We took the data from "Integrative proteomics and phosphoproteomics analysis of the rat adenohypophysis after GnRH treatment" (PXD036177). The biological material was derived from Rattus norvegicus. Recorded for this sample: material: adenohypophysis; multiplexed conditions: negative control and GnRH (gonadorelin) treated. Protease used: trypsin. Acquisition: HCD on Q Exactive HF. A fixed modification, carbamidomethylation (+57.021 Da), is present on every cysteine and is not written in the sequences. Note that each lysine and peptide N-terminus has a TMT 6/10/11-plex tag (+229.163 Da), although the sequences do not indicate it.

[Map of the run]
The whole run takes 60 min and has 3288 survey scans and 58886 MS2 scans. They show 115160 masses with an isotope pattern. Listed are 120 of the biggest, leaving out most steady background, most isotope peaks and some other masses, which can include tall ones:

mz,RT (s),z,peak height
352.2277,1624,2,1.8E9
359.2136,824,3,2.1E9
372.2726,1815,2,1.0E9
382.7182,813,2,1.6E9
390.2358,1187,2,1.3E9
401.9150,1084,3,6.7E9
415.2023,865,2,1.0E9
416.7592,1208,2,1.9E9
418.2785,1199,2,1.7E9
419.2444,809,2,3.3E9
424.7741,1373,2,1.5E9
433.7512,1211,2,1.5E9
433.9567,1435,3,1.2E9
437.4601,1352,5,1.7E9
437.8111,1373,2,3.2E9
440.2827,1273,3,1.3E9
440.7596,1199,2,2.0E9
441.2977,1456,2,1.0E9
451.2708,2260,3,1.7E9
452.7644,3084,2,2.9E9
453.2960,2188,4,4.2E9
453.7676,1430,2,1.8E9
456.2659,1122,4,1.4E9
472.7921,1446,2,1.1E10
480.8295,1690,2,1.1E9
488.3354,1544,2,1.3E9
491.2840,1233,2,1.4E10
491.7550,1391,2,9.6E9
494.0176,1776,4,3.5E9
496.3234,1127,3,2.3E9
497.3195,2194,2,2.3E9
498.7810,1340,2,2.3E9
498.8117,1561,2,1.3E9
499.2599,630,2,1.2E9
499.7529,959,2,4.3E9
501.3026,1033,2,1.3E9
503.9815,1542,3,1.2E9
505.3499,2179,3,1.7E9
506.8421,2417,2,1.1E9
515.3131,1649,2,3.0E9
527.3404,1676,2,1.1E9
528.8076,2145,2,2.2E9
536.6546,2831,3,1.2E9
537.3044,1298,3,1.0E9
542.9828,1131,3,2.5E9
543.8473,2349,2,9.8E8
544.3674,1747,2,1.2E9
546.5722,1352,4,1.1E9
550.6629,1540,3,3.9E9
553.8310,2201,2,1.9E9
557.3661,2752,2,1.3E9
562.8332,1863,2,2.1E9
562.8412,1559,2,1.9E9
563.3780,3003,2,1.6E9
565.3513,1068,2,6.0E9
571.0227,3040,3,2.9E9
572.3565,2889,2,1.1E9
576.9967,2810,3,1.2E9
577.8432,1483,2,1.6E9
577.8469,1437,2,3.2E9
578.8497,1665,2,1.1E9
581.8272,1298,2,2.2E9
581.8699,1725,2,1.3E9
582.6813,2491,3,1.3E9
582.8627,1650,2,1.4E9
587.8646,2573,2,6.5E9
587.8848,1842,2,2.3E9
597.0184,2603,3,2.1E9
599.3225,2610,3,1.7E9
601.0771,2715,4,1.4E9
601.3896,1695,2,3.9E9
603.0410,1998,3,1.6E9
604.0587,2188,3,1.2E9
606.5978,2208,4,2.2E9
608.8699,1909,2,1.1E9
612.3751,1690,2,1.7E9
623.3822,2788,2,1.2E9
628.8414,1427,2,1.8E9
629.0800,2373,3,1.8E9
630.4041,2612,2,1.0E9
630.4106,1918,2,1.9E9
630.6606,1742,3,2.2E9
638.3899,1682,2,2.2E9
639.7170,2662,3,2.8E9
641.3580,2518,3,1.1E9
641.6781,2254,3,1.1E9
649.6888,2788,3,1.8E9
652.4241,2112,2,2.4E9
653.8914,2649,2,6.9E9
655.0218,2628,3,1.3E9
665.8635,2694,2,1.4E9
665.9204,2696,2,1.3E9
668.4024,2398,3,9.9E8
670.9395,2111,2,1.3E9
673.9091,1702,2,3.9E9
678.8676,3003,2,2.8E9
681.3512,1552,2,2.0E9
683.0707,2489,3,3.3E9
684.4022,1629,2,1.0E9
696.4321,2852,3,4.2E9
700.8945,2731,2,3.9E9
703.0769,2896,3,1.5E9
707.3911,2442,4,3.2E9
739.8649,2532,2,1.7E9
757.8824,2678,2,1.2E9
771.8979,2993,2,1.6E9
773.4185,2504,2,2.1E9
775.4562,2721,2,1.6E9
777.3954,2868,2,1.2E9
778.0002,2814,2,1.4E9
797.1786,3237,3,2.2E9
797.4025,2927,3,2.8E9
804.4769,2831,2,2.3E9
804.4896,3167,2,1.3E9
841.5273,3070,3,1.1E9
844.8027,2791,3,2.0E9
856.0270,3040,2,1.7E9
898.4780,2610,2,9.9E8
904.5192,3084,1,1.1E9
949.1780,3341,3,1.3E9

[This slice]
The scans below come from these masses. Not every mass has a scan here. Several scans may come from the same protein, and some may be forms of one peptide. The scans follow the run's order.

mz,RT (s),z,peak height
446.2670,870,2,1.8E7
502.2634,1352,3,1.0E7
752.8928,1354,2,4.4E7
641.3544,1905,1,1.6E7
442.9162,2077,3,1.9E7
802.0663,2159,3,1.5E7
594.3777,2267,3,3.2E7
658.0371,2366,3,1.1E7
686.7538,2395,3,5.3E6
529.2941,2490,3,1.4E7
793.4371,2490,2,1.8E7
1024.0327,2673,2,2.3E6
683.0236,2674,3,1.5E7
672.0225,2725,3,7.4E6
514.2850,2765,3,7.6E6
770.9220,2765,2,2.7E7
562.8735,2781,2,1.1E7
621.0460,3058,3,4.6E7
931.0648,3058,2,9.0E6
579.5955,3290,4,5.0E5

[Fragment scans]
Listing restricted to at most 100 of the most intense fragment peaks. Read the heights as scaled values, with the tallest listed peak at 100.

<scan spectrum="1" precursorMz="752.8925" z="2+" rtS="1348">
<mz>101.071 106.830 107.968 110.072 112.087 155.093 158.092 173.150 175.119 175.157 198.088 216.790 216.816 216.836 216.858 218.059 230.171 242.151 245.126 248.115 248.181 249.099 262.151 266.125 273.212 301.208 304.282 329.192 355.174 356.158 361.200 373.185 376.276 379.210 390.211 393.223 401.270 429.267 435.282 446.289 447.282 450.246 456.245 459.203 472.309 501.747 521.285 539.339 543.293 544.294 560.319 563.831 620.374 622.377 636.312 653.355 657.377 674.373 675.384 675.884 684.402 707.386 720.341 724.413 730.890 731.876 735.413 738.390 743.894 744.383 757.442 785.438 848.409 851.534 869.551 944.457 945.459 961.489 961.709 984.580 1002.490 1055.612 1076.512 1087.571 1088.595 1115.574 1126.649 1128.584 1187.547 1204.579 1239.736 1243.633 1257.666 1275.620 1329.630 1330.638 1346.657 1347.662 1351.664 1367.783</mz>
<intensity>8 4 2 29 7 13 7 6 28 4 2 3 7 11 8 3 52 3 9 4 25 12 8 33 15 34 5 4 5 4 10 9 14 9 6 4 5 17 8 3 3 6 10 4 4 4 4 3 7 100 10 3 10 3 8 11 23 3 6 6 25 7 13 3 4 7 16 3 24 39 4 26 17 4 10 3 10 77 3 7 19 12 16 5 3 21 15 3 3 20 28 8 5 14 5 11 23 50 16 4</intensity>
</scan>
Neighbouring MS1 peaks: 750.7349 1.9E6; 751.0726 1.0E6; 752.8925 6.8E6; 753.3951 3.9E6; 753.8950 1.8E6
Possible identities: {"AQDIQCGLQSR": "firm"}
From: NudC domain-containing protein 2 (Nudcd2, Q5M823)
Fragment ions: 175.119 [y1] | 262.151 [y2] | 390.211 [y3] | 560.319 [y5] | 720.341 [y6] | 848.409 [y7] | 961.489 [y8] | 1076.512 [y9] | 1204.579 [y10] | 301.208 [b1] | 429.267 [b2] | 544.294 [b3] | 657.377 [b4] | 785.438 [b5] | 945.459 [b6] | 1002.490 [b7] | 1115.574 [b8] | 1243.633 [b9] | 158.092 [y1-NH3] | 245.126 [y2-NH3] | 373.185 [y3-NH3] | 543.293 [y5-NH3] | 944.457 [y8-NH3] | 1187.547 [y10-NH3] | 273.212 [a1] | 401.270 [a2] | 757.442 [a5] | 743.894 [precursor-H2O 2+] | 744.383 [precursor-NH3 2+] | 218.059 [CG internal] | 242.151 [IQ internal] | 459.203 [IQCG internal] | 101.071 [immonium Q] | 112.087 [immonium R-NH3] | 230.171 [cleaved tag]

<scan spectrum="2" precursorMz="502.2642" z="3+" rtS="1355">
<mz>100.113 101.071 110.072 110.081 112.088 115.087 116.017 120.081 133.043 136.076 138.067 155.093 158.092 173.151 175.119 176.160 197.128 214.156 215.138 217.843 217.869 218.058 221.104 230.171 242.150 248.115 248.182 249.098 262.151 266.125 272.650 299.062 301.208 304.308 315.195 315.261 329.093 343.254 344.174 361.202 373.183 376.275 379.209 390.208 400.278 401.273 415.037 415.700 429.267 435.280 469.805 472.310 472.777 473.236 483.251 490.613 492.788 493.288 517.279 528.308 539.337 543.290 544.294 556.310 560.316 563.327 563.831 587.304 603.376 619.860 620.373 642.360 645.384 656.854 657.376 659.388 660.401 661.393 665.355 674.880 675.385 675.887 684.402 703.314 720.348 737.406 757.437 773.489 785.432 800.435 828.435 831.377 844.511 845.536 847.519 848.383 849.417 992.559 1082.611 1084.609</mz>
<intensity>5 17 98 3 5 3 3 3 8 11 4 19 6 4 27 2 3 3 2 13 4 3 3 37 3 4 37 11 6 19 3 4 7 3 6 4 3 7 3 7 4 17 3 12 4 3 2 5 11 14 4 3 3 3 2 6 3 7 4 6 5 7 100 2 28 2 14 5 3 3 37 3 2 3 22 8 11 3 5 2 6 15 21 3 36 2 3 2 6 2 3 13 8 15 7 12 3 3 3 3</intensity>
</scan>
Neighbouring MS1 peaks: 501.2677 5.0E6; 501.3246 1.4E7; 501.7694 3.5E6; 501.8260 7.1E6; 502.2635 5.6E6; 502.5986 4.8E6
The same neutral mass as scan 1, at another charge and at about the same time. Recurring here: scan 1's b3, b4, b5, y1, y2, y3, y5 and y6.
Possible identities: {"AQDIQCGLQSR": "firm"}
From: NudC domain-containing protein 2 (Nudcd2, Q5M823)
Fragment ions: 175.119 [y1] | 262.151 [y2] | 390.208 [y3] | 560.316 [y5] | 720.348 [y6] | 301.208 [b1] | 429.267 [b2] | 544.294 [b3] | 657.376 [b4] | 785.432 [b5] | 158.092 [y1-NH3] | 373.183 [y3-NH3] | 543.290 [y5-NH3] | 703.314 [y6-NH3] | 831.377 [y7-NH3] | 415.700 [y7-H2O 2+] | 401.273 [a2] | 757.437 [a5] | 101.071 [immonium Q] | 112.088 [immonium R-NH3] | 133.043 [immonium C(cam)] | 230.171 [cleaved tag]

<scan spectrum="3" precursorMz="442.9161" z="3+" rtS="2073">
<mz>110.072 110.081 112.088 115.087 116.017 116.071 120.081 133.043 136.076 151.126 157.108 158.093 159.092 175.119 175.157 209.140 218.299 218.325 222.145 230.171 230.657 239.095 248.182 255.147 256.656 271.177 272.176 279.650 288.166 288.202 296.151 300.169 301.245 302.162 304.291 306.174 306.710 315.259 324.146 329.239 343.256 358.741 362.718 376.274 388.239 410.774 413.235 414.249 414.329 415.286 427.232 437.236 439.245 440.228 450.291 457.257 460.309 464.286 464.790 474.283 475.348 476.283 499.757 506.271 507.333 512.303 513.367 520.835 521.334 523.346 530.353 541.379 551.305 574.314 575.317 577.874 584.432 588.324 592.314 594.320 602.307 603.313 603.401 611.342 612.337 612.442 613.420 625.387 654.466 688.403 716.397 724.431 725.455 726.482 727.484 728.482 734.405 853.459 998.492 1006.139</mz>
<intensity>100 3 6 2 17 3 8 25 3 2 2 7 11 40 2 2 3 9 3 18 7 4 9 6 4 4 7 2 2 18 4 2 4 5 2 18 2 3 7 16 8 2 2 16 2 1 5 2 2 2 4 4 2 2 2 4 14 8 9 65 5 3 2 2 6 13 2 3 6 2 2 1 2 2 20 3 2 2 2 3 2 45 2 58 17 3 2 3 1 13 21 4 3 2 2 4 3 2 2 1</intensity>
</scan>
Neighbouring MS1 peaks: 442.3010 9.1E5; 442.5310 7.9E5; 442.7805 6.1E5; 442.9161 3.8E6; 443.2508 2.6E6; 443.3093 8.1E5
Possible identities: {"VNCLHWIR": "firm"}
From: Elongator complex protein 2 (Elp2, Q496Z0)
Fragment ions: 175.119 [y1] | 288.202 [y2] | 474.283 [y3] | 611.342 [y4] | 306.174 [y4 2+] | 724.431 [y5] | 362.718 [y5 2+] | 998.492 [y7] | 499.757 [y7 2+] | 329.239 [b1] | 603.313 [b3] | 716.397 [b4] | 853.459 [b5] | 427.232 [b5 2+] | 157.108 [y1-H2O] | 158.093 [y1-NH3] | 271.177 [y2-NH3] | 457.257 [y3-NH3] | 594.320 [y4-NH3] | 301.245 [a1] | 415.286 [a2] | 575.317 [a3] | 688.403 [a4] | 437.236 [precursor-NH3 3+] | 272.176 [WI-CO internal] | 296.151 [HW-CO internal] | 300.169 [WI internal] | 324.146 [HW internal] | 110.072 [immonium H] | 112.088 [immonium R-NH3] | 133.043 [immonium C(cam)] | 159.092 [immonium W] | 230.171 [cleaved tag]

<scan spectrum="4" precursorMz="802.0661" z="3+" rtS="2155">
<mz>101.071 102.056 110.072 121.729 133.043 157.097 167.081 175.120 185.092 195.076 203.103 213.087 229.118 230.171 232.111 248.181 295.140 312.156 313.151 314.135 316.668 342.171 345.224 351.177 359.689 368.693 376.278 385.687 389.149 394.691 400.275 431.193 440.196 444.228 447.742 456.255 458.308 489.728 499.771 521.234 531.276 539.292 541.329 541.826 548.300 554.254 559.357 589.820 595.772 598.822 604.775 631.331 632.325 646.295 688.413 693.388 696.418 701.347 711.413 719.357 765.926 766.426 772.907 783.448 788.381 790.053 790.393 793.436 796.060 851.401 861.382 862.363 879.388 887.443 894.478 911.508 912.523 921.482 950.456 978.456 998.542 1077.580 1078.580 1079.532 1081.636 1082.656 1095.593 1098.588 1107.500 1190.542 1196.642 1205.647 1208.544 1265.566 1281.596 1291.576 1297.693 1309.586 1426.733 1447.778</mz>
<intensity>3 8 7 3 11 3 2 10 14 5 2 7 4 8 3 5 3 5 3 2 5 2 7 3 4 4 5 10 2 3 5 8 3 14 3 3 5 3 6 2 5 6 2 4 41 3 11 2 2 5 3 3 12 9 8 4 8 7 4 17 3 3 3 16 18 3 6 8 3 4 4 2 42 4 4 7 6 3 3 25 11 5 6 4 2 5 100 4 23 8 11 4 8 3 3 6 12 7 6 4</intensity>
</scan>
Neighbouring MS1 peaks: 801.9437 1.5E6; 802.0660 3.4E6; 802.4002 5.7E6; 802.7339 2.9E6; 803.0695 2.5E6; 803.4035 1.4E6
Possible identities: {"DWTSCVETTPSQSHTLGIR": "firm"}
From: Elongator complex protein 2 (Elp2, Q496Z0)
Fragment ions: 175.120 [y1] | 345.224 [y3] | 458.308 [y4] | 559.357 [y5] | 696.418 [y6] | 783.448 [y7] | 911.508 [y8] | 456.255 [y8 2+] | 998.542 [y9] | 499.771 [y9 2+] | 1095.593 [y10] | 548.300 [y10 2+] | 1196.642 [y11] | 598.822 [y11 2+] | 1297.693 [y12] | 1426.733 [y13] | 531.276 [b2] | 632.325 [b3] | 719.357 [b4] | 879.388 [b5] | 978.456 [b6] | 1107.500 [b7] | 1208.544 [b8] | 1309.586 [b9] | 766.426 [y7-NH3] | 894.478 [y8-NH3] | 447.742 [y8-NH3 2+] | 1077.580 [y10-H2O] | 539.292 [y10-H2O 2+] | 589.820 [y11-H2O 2+] | 701.347 [b4-H2O] | 861.382 [b5-H2O] | 1190.542 [b8-H2O] | 1291.576 [b9-H2O] | 950.456 [a6] | 1281.596 [a9] | 796.060 [precursor-H2O 3+] | 157.097 [PS-CO internal] | 167.081 [PS-H2O internal] | 185.092 [PS internal] | 203.103 [TT internal] | 229.118 [VE internal] | 295.140 [PSQ-H2O internal] | 313.151 [PSQ internal] | 389.149 [CVE internal] | 101.071 [immonium Q] | 102.056 [immonium E] | 110.072 [immonium H] | 133.043 [immonium C(cam)] | 230.171 [cleaved tag] | 1078.580 [y10-H2O iso1]

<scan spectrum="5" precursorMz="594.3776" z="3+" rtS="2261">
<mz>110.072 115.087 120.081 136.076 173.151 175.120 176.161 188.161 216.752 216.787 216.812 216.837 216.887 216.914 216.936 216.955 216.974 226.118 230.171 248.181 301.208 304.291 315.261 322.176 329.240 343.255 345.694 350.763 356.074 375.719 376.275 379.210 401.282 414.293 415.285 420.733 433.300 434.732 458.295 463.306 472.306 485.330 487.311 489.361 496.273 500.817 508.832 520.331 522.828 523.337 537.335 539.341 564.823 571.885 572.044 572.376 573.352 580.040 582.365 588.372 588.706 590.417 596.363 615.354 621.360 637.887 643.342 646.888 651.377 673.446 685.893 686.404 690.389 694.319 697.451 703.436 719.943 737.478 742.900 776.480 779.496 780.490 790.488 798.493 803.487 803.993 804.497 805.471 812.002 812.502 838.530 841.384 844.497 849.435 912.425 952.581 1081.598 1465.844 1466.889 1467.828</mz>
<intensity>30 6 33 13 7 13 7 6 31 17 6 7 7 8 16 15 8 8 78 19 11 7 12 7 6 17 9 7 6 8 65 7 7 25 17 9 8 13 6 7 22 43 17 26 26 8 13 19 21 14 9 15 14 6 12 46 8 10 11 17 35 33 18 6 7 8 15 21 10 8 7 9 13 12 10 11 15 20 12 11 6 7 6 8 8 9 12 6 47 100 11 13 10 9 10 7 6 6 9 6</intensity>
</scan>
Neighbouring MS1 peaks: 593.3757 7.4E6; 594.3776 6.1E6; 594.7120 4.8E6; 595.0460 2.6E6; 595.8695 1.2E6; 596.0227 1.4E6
Possible identities: {"LKENTFTIK": "firm"}
From: Elongator complex protein 2 (Elp2, Q496Z0)
Fragment ions: 376.275 [y1] | 489.361 [y2] | 590.417 [y3] | 737.478 [y4] | 838.530 [y5] | 952.581 [y6] | 1081.598 [y7] | 719.943 [y8 2+] | 343.255 [b1] | 350.763 [b2 2+] | 415.285 [b3 2+] | 472.306 [b4 2+] | 522.828 [b5 2+] | 596.363 [b6 2+] | 646.888 [b7 2+] | 703.436 [b8 2+] | 463.306 [b4-H2O 2+] | 637.887 [b7-H2O 2+] | 315.261 [a1] | 588.372 [precursor-H2O 3+] | 588.706 [precursor-NH3 3+] | 120.081 [immonium F] | 230.171 [cleaved tag]

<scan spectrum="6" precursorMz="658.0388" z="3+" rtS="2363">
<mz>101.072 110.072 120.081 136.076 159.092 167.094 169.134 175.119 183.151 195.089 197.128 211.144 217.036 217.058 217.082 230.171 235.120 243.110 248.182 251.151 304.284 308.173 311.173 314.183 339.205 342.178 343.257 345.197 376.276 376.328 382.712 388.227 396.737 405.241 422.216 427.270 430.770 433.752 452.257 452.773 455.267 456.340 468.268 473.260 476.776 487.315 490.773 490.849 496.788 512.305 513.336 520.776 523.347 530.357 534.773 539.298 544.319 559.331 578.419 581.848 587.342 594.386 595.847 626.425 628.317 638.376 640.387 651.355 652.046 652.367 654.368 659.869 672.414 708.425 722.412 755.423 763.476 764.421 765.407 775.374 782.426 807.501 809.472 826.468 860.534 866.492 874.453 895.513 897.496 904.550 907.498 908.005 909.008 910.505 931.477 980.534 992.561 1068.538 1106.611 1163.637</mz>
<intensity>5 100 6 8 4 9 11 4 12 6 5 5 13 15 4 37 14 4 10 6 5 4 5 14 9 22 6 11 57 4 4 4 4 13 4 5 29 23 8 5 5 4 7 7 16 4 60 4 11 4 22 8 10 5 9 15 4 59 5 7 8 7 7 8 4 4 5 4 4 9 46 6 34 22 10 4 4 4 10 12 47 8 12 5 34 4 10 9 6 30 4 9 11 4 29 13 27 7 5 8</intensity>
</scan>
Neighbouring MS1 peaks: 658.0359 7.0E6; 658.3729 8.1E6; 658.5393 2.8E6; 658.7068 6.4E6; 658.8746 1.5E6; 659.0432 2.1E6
Possible identities: {"LTDIHGNPLQYDK": "firm"}
From: 3'(2'),5'-bisphosphate nucleotidase 1 (Bpnt1, Q9Z1N4)
Fragment ions: 376.276 [y1] | 654.368 [y3] | 782.426 [y4] | 895.513 [y5] | 992.561 [y6] | 496.788 [y6 2+] | 1106.611 [y7] | 1163.637 [y8] | 343.257 [b1] | 559.331 [b3] | 672.414 [b4] | 809.472 [b5] | 405.241 [b5 2+] | 866.492 [b6] | 433.752 [b6 2+] | 980.534 [b7] | 490.773 [b7 2+] | 539.298 [b8 2+] | 595.847 [b9 2+] | 659.869 [b10 2+] | 764.421 [y4-H2O] | 765.407 [y4-NH3] | 382.712 [y4-H2O 2+] | 651.355 [b10-NH3 2+] | 652.367 [precursor-NH3 3+] | 167.094 [HG-CO internal] | 183.151 [PL-CO internal] | 195.089 [HG internal] | 211.144 [PL internal] | 217.082 [TD internal] | 251.151 [IH internal] | 308.173 [IHG internal] | 339.205 [PLQ internal] | 422.216 [IHGN internal] | 101.072 [immonium Q] | 110.072 [immonium H] | 136.076 [immonium Y] | 230.171 [cleaved tag]

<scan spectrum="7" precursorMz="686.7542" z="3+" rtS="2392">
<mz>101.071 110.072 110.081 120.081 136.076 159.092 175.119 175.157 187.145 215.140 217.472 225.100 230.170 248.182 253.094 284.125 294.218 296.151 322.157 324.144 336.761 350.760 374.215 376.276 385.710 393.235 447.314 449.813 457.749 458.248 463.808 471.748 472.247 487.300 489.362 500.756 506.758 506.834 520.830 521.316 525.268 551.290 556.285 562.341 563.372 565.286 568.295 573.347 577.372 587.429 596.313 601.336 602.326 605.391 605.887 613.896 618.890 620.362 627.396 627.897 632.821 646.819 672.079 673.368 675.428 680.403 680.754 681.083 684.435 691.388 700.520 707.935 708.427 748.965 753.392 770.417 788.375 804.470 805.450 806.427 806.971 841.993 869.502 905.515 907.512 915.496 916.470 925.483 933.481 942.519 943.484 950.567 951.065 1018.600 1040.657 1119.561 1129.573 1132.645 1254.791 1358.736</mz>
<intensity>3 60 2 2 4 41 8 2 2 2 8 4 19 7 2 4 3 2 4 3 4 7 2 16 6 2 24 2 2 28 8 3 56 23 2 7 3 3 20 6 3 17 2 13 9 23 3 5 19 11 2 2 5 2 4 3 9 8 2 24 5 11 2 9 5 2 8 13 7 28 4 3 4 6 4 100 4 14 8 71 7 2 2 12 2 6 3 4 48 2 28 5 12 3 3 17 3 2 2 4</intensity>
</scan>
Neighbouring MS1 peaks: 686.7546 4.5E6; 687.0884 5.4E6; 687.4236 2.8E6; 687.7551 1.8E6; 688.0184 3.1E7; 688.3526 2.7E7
Possible identities: {"KLPENLTLEDAK": "firm"}
From: Histone acetyltransferase (Kat2a, D4ACX5)
Fragment ions: 376.276 [y1] | 447.314 [y2] | 562.341 [y3] | 691.388 [y4] | 804.470 [y5] | 905.515 [y6] | 1018.600 [y7] | 1132.645 [y8] | 1358.736 [y10] | 587.429 [b1] | 294.218 [b1 2+] | 700.520 [b2] | 350.760 [b2 2+] | 463.808 [b4 2+] | 1040.657 [b5] | 520.830 [b5 2+] | 577.372 [b6 2+] | 1254.791 [b7] | 627.897 [b7 2+] | 684.435 [b8 2+] | 748.965 [b9 2+] | 841.993 [b11 2+] | 673.368 [y4-H2O] | 618.890 [b7-H2O 2+] | 675.428 [b8-H2O 2+] | 680.754 [precursor-H2O 3+] | 681.083 [precursor-NH3 3+] | 230.170 [cleaved tag]

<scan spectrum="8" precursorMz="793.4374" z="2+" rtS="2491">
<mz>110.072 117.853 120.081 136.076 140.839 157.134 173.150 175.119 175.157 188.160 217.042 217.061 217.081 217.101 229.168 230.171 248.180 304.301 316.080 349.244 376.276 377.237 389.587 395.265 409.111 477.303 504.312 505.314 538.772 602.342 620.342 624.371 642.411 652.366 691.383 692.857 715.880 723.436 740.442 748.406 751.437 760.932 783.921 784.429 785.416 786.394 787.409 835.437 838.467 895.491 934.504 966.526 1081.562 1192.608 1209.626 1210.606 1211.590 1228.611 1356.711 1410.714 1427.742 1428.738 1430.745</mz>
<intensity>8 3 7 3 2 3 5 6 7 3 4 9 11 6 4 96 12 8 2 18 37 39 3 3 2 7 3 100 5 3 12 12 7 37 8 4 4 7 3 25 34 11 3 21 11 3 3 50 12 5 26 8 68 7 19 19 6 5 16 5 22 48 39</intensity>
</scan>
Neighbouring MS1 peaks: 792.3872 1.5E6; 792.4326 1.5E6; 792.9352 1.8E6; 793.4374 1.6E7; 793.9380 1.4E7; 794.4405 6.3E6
Possible identities: {"FQFVSGADEK": "firm"}
From: Elongator complex protein 2 (Elp2, Q496Z0)
Fragment ions: 376.276 [y1] | 505.314 [y2] | 620.342 [y3] | 691.383 [y4] | 748.406 [y5] | 835.437 [y6] | 934.504 [y7] | 1209.626 [y9] | 377.237 [b1] | 652.366 [b3] | 751.437 [b4] | 838.467 [b5] | 895.491 [b6] | 966.526 [b7] | 1081.562 [b8] | 1210.606 [b9] | 602.342 [y3-H2O] | 1192.608 [y9-NH3] | 349.244 [a1] | 477.303 [a2] | 624.371 [a3] | 723.436 [a4] | 784.429 [precursor-H2O 2+] | 120.081 [immonium F] | 230.171 [cleaved tag]

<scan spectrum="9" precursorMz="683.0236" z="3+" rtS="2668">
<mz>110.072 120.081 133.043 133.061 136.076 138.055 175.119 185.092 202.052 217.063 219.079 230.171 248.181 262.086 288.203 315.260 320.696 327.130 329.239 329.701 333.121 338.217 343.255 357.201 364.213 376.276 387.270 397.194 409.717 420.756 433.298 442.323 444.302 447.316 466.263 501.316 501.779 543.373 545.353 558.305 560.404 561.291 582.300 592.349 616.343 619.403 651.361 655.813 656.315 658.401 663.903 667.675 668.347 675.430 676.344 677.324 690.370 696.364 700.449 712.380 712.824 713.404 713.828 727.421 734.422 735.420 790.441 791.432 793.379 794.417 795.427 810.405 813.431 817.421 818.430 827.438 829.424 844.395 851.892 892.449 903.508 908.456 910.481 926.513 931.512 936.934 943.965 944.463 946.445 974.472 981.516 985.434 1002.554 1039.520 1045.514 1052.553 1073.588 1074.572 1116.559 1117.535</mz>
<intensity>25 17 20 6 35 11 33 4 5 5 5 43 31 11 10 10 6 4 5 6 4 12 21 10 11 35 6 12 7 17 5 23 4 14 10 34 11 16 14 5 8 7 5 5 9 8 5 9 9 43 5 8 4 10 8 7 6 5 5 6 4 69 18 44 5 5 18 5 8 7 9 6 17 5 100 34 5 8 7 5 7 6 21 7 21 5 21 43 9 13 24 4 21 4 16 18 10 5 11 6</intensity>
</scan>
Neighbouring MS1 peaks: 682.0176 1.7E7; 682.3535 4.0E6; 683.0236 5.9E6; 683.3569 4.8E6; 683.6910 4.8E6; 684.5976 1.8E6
Possible identities: {"LVTDCIAAM[+15.9949]NPDNVLR": "firm"}
From: 3'(2'),5'-bisphosphate nucleotidase 1 (Bpnt1, Q9Z1N4)
Fragment ions: 175.119 [y1] | 288.203 [y2] | 387.270 [y3] | 501.316 [y4] | 616.343 [y5] | 713.404 [y6] | 357.201 [y6 2+] | 827.438 [y7] | 974.472 [y8] | 1045.514 [y9] | 1116.559 [y10] | 343.255 [b1] | 442.323 [b2] | 543.373 [b3] | 658.401 [b4] | 818.430 [b5] | 931.512 [b6] | 1002.554 [b7] | 1073.588 [b8] | 696.364 [y6-NH3] | 810.405 [y7-NH3] | 910.481 [y8-CH4SO] | 981.516 [y9-CH4SO] | 1052.553 [y10-CH4SO] | 844.395 [y15-NH3 2+] | 315.260 [a1] | 327.130 [NPD internal] | 333.121 [AM[+15.9949]N internal] | 133.043 [immonium C(cam)] | 230.171 [cleaved tag]

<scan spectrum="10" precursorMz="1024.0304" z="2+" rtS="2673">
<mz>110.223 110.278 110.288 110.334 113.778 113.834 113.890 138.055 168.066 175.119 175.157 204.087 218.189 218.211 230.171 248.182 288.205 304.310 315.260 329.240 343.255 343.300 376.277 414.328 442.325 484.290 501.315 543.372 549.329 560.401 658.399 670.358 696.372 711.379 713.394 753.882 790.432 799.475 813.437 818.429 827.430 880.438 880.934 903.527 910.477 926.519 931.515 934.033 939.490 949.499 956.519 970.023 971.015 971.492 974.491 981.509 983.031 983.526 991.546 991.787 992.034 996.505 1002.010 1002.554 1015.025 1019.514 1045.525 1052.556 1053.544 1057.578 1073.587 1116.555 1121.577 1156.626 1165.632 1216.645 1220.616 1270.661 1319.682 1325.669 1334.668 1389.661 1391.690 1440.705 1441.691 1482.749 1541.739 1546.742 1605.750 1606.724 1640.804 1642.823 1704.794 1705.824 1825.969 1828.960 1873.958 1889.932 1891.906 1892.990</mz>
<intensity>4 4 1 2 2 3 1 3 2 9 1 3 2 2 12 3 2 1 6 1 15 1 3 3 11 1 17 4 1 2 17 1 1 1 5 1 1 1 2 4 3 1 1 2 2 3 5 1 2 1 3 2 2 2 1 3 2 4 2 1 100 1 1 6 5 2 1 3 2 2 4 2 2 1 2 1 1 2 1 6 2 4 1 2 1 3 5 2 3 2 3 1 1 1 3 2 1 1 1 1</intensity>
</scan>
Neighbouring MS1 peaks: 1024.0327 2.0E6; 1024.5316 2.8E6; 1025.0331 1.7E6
Same neutral mass as scan 9, in a different charge state and at about the same time. The peaks in common include that scan's b8, y1, y2, y4, y6, y7, y9 and y10.
Possible identities: {"LVTDCIAAM[+15.9949]NPDNVLR": "firm"}
From: 3'(2'),5'-bisphosphate nucleotidase 1 (Bpnt1, Q9Z1N4)
Fragment ions: 175.119 [y1] | 288.205 [y2] | 501.315 [y4] | 713.394 [y6] | 827.430 [y7] | 1045.525 [y9] | 1116.555 [y10] | 1389.661 [y12] | 1605.750 [y14] | 1704.794 [y15] | 343.255 [b1] | 442.325 [b2] | 543.372 [b3] | 658.399 [b4] | 818.429 [b5] | 931.515 [b6] | 1002.554 [b7] | 1073.587 [b8] | 1220.616 [b9] | 1334.668 [b10] | 1546.742 [b12] | 484.290 [y4-NH3] | 696.372 [y6-NH3] | 910.477 [y8-CH4SO] | 981.509 [y9-CH4SO] | 1052.556 [y10-CH4SO] | 1165.632 [y11-CH4SO] | 1325.669 [y12-CH4SO] | 1541.739 [y14-CH4SO] | 1640.804 [y15-CH4SO] | 1156.626 [b9-CH4SO] | 1270.661 [b10-CH4SO] | 1482.749 [b12-CH4SO] | 315.260 [a1] | 414.328 [a2] | 790.432 [a5] | 992.034 [precursor-CH4SO 2+] | 1015.025 [precursor-H2O 2+] | 230.171 [cleaved tag]

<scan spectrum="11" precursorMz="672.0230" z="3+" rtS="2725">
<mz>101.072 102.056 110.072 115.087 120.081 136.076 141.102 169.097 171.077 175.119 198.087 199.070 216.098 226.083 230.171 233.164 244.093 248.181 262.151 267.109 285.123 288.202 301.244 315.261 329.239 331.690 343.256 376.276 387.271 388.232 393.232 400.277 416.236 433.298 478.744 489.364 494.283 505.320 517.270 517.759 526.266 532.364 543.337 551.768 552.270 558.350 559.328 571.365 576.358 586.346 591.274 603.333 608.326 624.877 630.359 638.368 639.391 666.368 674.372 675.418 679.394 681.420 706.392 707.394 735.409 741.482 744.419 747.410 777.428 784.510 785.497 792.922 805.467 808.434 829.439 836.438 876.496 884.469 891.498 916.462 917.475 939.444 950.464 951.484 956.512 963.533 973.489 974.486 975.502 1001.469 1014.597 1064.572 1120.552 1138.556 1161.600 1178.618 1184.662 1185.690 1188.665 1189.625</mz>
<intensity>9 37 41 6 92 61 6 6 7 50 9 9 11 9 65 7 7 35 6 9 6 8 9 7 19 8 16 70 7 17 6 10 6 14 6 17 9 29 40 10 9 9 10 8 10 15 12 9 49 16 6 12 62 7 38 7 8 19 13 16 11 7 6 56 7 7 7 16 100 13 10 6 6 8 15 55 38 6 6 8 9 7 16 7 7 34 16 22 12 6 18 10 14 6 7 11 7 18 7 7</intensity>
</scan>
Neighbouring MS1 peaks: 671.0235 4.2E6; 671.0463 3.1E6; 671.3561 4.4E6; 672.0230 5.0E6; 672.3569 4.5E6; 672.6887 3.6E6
Possible identities: {"YTNVENTSVFLENVR": "firm"}
From: Calcium uptake protein 3, mitochondrial (Micu3, A0A8I6A2H6)
Fragment ions: 175.119 [y1] | 388.232 [y3] | 517.270 [y4] | 630.359 [y5] | 777.428 [y6] | 876.496 [y7] | 963.533 [y8] | 1064.572 [y9] | 1178.618 [y10] | 393.232 [b1] | 494.283 [b2] | 608.326 [b3] | 707.394 [b4] | 836.438 [b5] | 1138.556 [b8] | 1161.600 [y10-NH3] | 1120.552 [b8-H2O] | 679.394 [a4] | 198.087 [TN-H2O internal] | 216.098 [TN internal] | 226.083 [EN-H2O internal] | 244.093 [EN internal] | 102.056 [immonium E] | 120.081 [immonium F] | 136.076 [immonium Y] | 230.171 [cleaved tag]

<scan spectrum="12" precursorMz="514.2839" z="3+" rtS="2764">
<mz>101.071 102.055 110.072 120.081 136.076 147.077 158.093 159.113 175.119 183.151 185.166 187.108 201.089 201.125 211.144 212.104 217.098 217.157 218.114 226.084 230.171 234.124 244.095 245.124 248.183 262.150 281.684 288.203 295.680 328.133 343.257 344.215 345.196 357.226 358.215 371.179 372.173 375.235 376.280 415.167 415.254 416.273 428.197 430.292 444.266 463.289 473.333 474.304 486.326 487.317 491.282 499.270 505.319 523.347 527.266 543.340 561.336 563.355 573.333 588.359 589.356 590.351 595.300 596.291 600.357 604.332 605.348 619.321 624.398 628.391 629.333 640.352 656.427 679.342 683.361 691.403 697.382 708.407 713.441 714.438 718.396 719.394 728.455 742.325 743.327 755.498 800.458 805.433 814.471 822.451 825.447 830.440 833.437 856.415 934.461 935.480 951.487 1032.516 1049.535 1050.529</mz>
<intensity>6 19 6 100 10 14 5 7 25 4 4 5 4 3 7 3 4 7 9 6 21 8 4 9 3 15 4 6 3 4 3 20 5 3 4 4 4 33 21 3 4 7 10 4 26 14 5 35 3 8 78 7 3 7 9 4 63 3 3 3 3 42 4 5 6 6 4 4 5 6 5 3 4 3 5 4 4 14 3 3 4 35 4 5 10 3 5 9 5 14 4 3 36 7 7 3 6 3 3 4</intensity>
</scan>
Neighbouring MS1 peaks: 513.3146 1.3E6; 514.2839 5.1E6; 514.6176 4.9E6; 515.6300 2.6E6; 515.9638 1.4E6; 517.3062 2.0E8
Possible identities: {"NFVENFSVISR": "firm"}
From: Elongator complex protein 2 (Elp2, Q496Z0)
Fragment ions: 175.119 [y1] | 262.150 [y2] | 375.235 [y3] | 474.304 [y4] | 561.336 [y5] | 708.407 [y6] | 822.451 [y7] | 951.487 [y8] | 344.215 [b1] | 491.282 [b2] | 590.351 [b3] | 719.394 [b4] | 833.437 [b5] | 158.093 [y1-NH3] | 245.124 [y2-NH3] | 357.226 [y3-H2O] | 934.461 [y8-NH3] | 1049.535 [b7-H2O] | 463.289 [a2] | 691.403 [a4] | 159.113 [SV-CO internal] | 187.108 [SV internal] | 201.125 [IS internal] | 226.084 [EN-H2O internal] | 244.095 [EN internal] | 102.055 [immonium E] | 120.081 [immonium F] | 230.171 [cleaved tag] | 1050.529 [b7-H2O iso1]

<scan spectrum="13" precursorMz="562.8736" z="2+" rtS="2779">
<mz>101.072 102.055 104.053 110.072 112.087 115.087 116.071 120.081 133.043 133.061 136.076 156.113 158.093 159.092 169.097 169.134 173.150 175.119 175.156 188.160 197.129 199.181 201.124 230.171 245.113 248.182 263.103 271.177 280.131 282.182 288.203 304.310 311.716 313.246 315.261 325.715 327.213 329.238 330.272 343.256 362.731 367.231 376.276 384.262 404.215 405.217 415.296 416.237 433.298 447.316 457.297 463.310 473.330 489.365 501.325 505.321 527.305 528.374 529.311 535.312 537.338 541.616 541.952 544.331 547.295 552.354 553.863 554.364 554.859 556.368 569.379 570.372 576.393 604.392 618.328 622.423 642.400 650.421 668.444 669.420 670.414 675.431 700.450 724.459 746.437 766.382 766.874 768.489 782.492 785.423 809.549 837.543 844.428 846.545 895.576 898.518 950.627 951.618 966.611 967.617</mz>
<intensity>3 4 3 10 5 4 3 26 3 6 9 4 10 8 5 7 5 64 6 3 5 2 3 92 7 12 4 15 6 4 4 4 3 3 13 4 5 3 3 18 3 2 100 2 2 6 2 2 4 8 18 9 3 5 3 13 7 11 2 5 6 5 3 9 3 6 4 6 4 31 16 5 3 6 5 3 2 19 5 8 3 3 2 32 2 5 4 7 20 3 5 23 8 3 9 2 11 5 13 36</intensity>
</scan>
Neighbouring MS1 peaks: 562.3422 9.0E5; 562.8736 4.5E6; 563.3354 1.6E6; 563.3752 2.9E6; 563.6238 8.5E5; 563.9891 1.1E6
Possible identities: {"LNVPAILR": "firm"}
From: PHD finger protein 14 (Phf14, A0A0G2K7P2)
Fragment ions: 175.119 [y1] | 288.203 [y2] | 569.379 [y5] | 668.444 [y6] | 782.492 [y7] | 343.256 [b1] | 457.297 [b2] | 556.368 [b3] | 724.459 [b5] | 837.543 [b6] | 950.627 [b7] | 158.093 [y1-NH3] | 271.177 [y2-NH3] | 384.262 [y3-NH3] | 552.354 [y5-NH3] | 315.261 [a1] | 528.374 [a3] | 809.549 [a6] | 553.863 [precursor-H2O 2+] | 554.364 [precursor-NH3 2+] | 282.182 [PAI internal] | 112.087 [immonium R-NH3] | 230.171 [cleaved tag]

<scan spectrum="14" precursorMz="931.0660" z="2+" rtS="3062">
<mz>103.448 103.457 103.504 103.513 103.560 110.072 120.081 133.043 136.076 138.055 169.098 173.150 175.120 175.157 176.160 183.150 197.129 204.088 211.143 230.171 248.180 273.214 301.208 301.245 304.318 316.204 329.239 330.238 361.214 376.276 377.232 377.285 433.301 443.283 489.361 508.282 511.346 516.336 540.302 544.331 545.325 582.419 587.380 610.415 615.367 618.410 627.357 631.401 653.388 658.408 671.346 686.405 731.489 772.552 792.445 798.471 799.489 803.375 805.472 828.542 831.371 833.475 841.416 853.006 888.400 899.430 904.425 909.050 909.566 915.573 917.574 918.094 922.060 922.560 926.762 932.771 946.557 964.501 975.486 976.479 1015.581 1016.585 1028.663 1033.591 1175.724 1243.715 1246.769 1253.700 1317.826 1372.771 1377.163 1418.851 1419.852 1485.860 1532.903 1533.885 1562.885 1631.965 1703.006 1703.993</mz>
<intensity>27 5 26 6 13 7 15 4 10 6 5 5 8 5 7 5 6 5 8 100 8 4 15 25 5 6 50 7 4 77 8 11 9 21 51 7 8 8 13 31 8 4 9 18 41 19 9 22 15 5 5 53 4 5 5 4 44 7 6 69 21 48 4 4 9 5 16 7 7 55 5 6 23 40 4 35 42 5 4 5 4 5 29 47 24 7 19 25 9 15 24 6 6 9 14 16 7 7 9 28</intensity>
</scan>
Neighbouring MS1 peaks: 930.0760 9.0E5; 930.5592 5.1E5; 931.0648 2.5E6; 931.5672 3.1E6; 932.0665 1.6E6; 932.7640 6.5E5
Possible identities: {"VNTAAFLSPLELK": "firm"}
From: CD2-associated protein (Cd2ap, F1LRS8)
Fragment ions: 376.276 [y1] | 489.361 [y2] | 618.410 [y3] | 731.489 [y4] | 828.542 [y5] | 915.573 [y6] | 1028.663 [y7] | 1175.724 [y8] | 1246.769 [y9] | 1418.851 [y11] | 1532.903 [y12] | 329.239 [b1] | 443.283 [b2] | 544.331 [b3] | 615.367 [b4] | 686.405 [b5] | 833.475 [b6] | 946.557 [b7] | 1033.591 [b8] | 1372.771 [b11] | 1485.860 [b12] | 1015.581 [b8-H2O] | 301.245 [a1] | 516.336 [a3] | 658.408 [a5] | 922.060 [precursor-H2O 2+] | 922.560 [precursor-NH3 2+] | 183.150 [PL-CO internal] | 211.143 [PL internal] | 120.081 [immonium F] | 230.171 [cleaved tag] | 1016.585 [b8-H2O iso1] | 1419.852 [y11 iso1]

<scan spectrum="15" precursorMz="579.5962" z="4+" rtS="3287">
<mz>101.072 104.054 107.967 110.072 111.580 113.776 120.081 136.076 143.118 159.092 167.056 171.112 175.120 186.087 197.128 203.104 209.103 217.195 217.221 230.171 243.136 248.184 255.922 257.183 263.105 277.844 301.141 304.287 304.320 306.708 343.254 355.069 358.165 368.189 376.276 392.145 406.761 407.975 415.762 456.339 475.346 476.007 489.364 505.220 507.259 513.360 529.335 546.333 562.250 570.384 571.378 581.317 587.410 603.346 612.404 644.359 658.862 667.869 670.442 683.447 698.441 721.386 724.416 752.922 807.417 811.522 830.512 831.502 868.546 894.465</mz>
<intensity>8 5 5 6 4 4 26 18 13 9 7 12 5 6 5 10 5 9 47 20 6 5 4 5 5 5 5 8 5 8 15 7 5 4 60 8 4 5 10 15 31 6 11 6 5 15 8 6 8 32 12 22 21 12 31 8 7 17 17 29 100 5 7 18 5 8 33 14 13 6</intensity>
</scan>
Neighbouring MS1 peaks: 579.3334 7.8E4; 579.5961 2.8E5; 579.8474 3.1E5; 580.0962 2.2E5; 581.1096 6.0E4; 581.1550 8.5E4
Possible identities: {"LLGGQIGLEDFIFAHVK": "tentative", "LLGGQLGLEDFIFAHVK": "tentative"}
From: PDZ domain-containing protein GIPC1 (Gipc1, Q9Z254) (or a close relative)
Fragment ions (best match): 376.276 [y1] | 475.346 [y2] | 612.404 [y3] | 306.708 [y3 2+] | 683.447 [y4] | 830.512 [y5] | 415.762 [y5 2+] | 603.346 [y8 2+] | 667.869 [y9 2+] | 724.416 [y10 2+] | 752.922 [y11 2+] | 343.254 [b1] | 456.339 [b2] | 513.360 [b3] | 570.384 [b4] | 698.441 [b5] | 811.522 [b6] | 868.546 [b7] | 658.862 [y9-H2O 2+] | 670.442 [a5] | 143.118 [LG-CO internal] | 171.112 [LG internal] | 186.087 [GQ internal] | 209.103 [AH internal] | 243.136 [LE internal] | 263.105 [DF internal] | 392.145 [EDF internal] | 101.072 [immonium Q] | 110.072 [immonium H] | 120.081 [immonium F] | 230.171 [cleaved tag]

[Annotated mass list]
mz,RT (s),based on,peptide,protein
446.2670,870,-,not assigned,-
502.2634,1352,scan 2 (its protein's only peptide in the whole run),AQDIQCGLQSR,Nudcd2 (rests on one peptide)
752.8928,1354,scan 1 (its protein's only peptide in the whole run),AQDIQCGLQSR,Nudcd2 (rests on one peptide)
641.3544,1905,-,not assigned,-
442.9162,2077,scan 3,VNCLHWIR,Elp2
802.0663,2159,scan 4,DWTSCVETTPSQSHTLGIR,Elp2
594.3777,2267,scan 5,LKENTFTIK,Elp2
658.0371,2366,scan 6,LTDIHGNPLQYDK,Bpnt1
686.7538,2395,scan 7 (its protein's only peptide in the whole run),KLPENLTLEDAK,Kat2a (rests on one peptide)
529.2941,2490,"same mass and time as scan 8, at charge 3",FQFVSGADEK,Elp2
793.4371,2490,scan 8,FQFVSGADEK,Elp2
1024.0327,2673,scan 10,LVTDCIAAM[+15.9949]NPDNVLR,Bpnt1
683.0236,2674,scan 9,LVTDCIAAM[+15.9949]NPDNVLR,Bpnt1
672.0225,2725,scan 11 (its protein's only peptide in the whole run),YTNVENTSVFLENVR,Micu3 (rests on one peptide)
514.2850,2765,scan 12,NFVENFSVISR,Elp2
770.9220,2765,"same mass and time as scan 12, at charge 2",NFVENFSVISR,Elp2
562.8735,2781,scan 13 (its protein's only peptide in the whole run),LNVPAILR,Phf14 (rests on one peptide)
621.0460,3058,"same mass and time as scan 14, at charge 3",VNTAAFLSPLELK,Cd2ap
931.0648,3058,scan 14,VNTAAFLSPLELK,Cd2ap
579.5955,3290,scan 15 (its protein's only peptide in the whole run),LLGGQIGLEDFIFAHVK (I or L uncertain),Gipc1 (or a close relative) (rests on one peptide)

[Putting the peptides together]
- Scans 3, 4, 5, 8 and 12: 5 peptides of Elongator complex protein 2 (Elp2, Q496Z0). These scans cover residues 61-68, 254-262, 449-458, 468-478 and 761-779 of its 821 residues.
- Scans 6, 9 and 10: 2 peptides of 3'(2'),5'-bisphosphate nucleotidase 1 (Bpnt1, Q9Z1N4). These scans cover residues 202-217 and 262-274 of its 308 residues.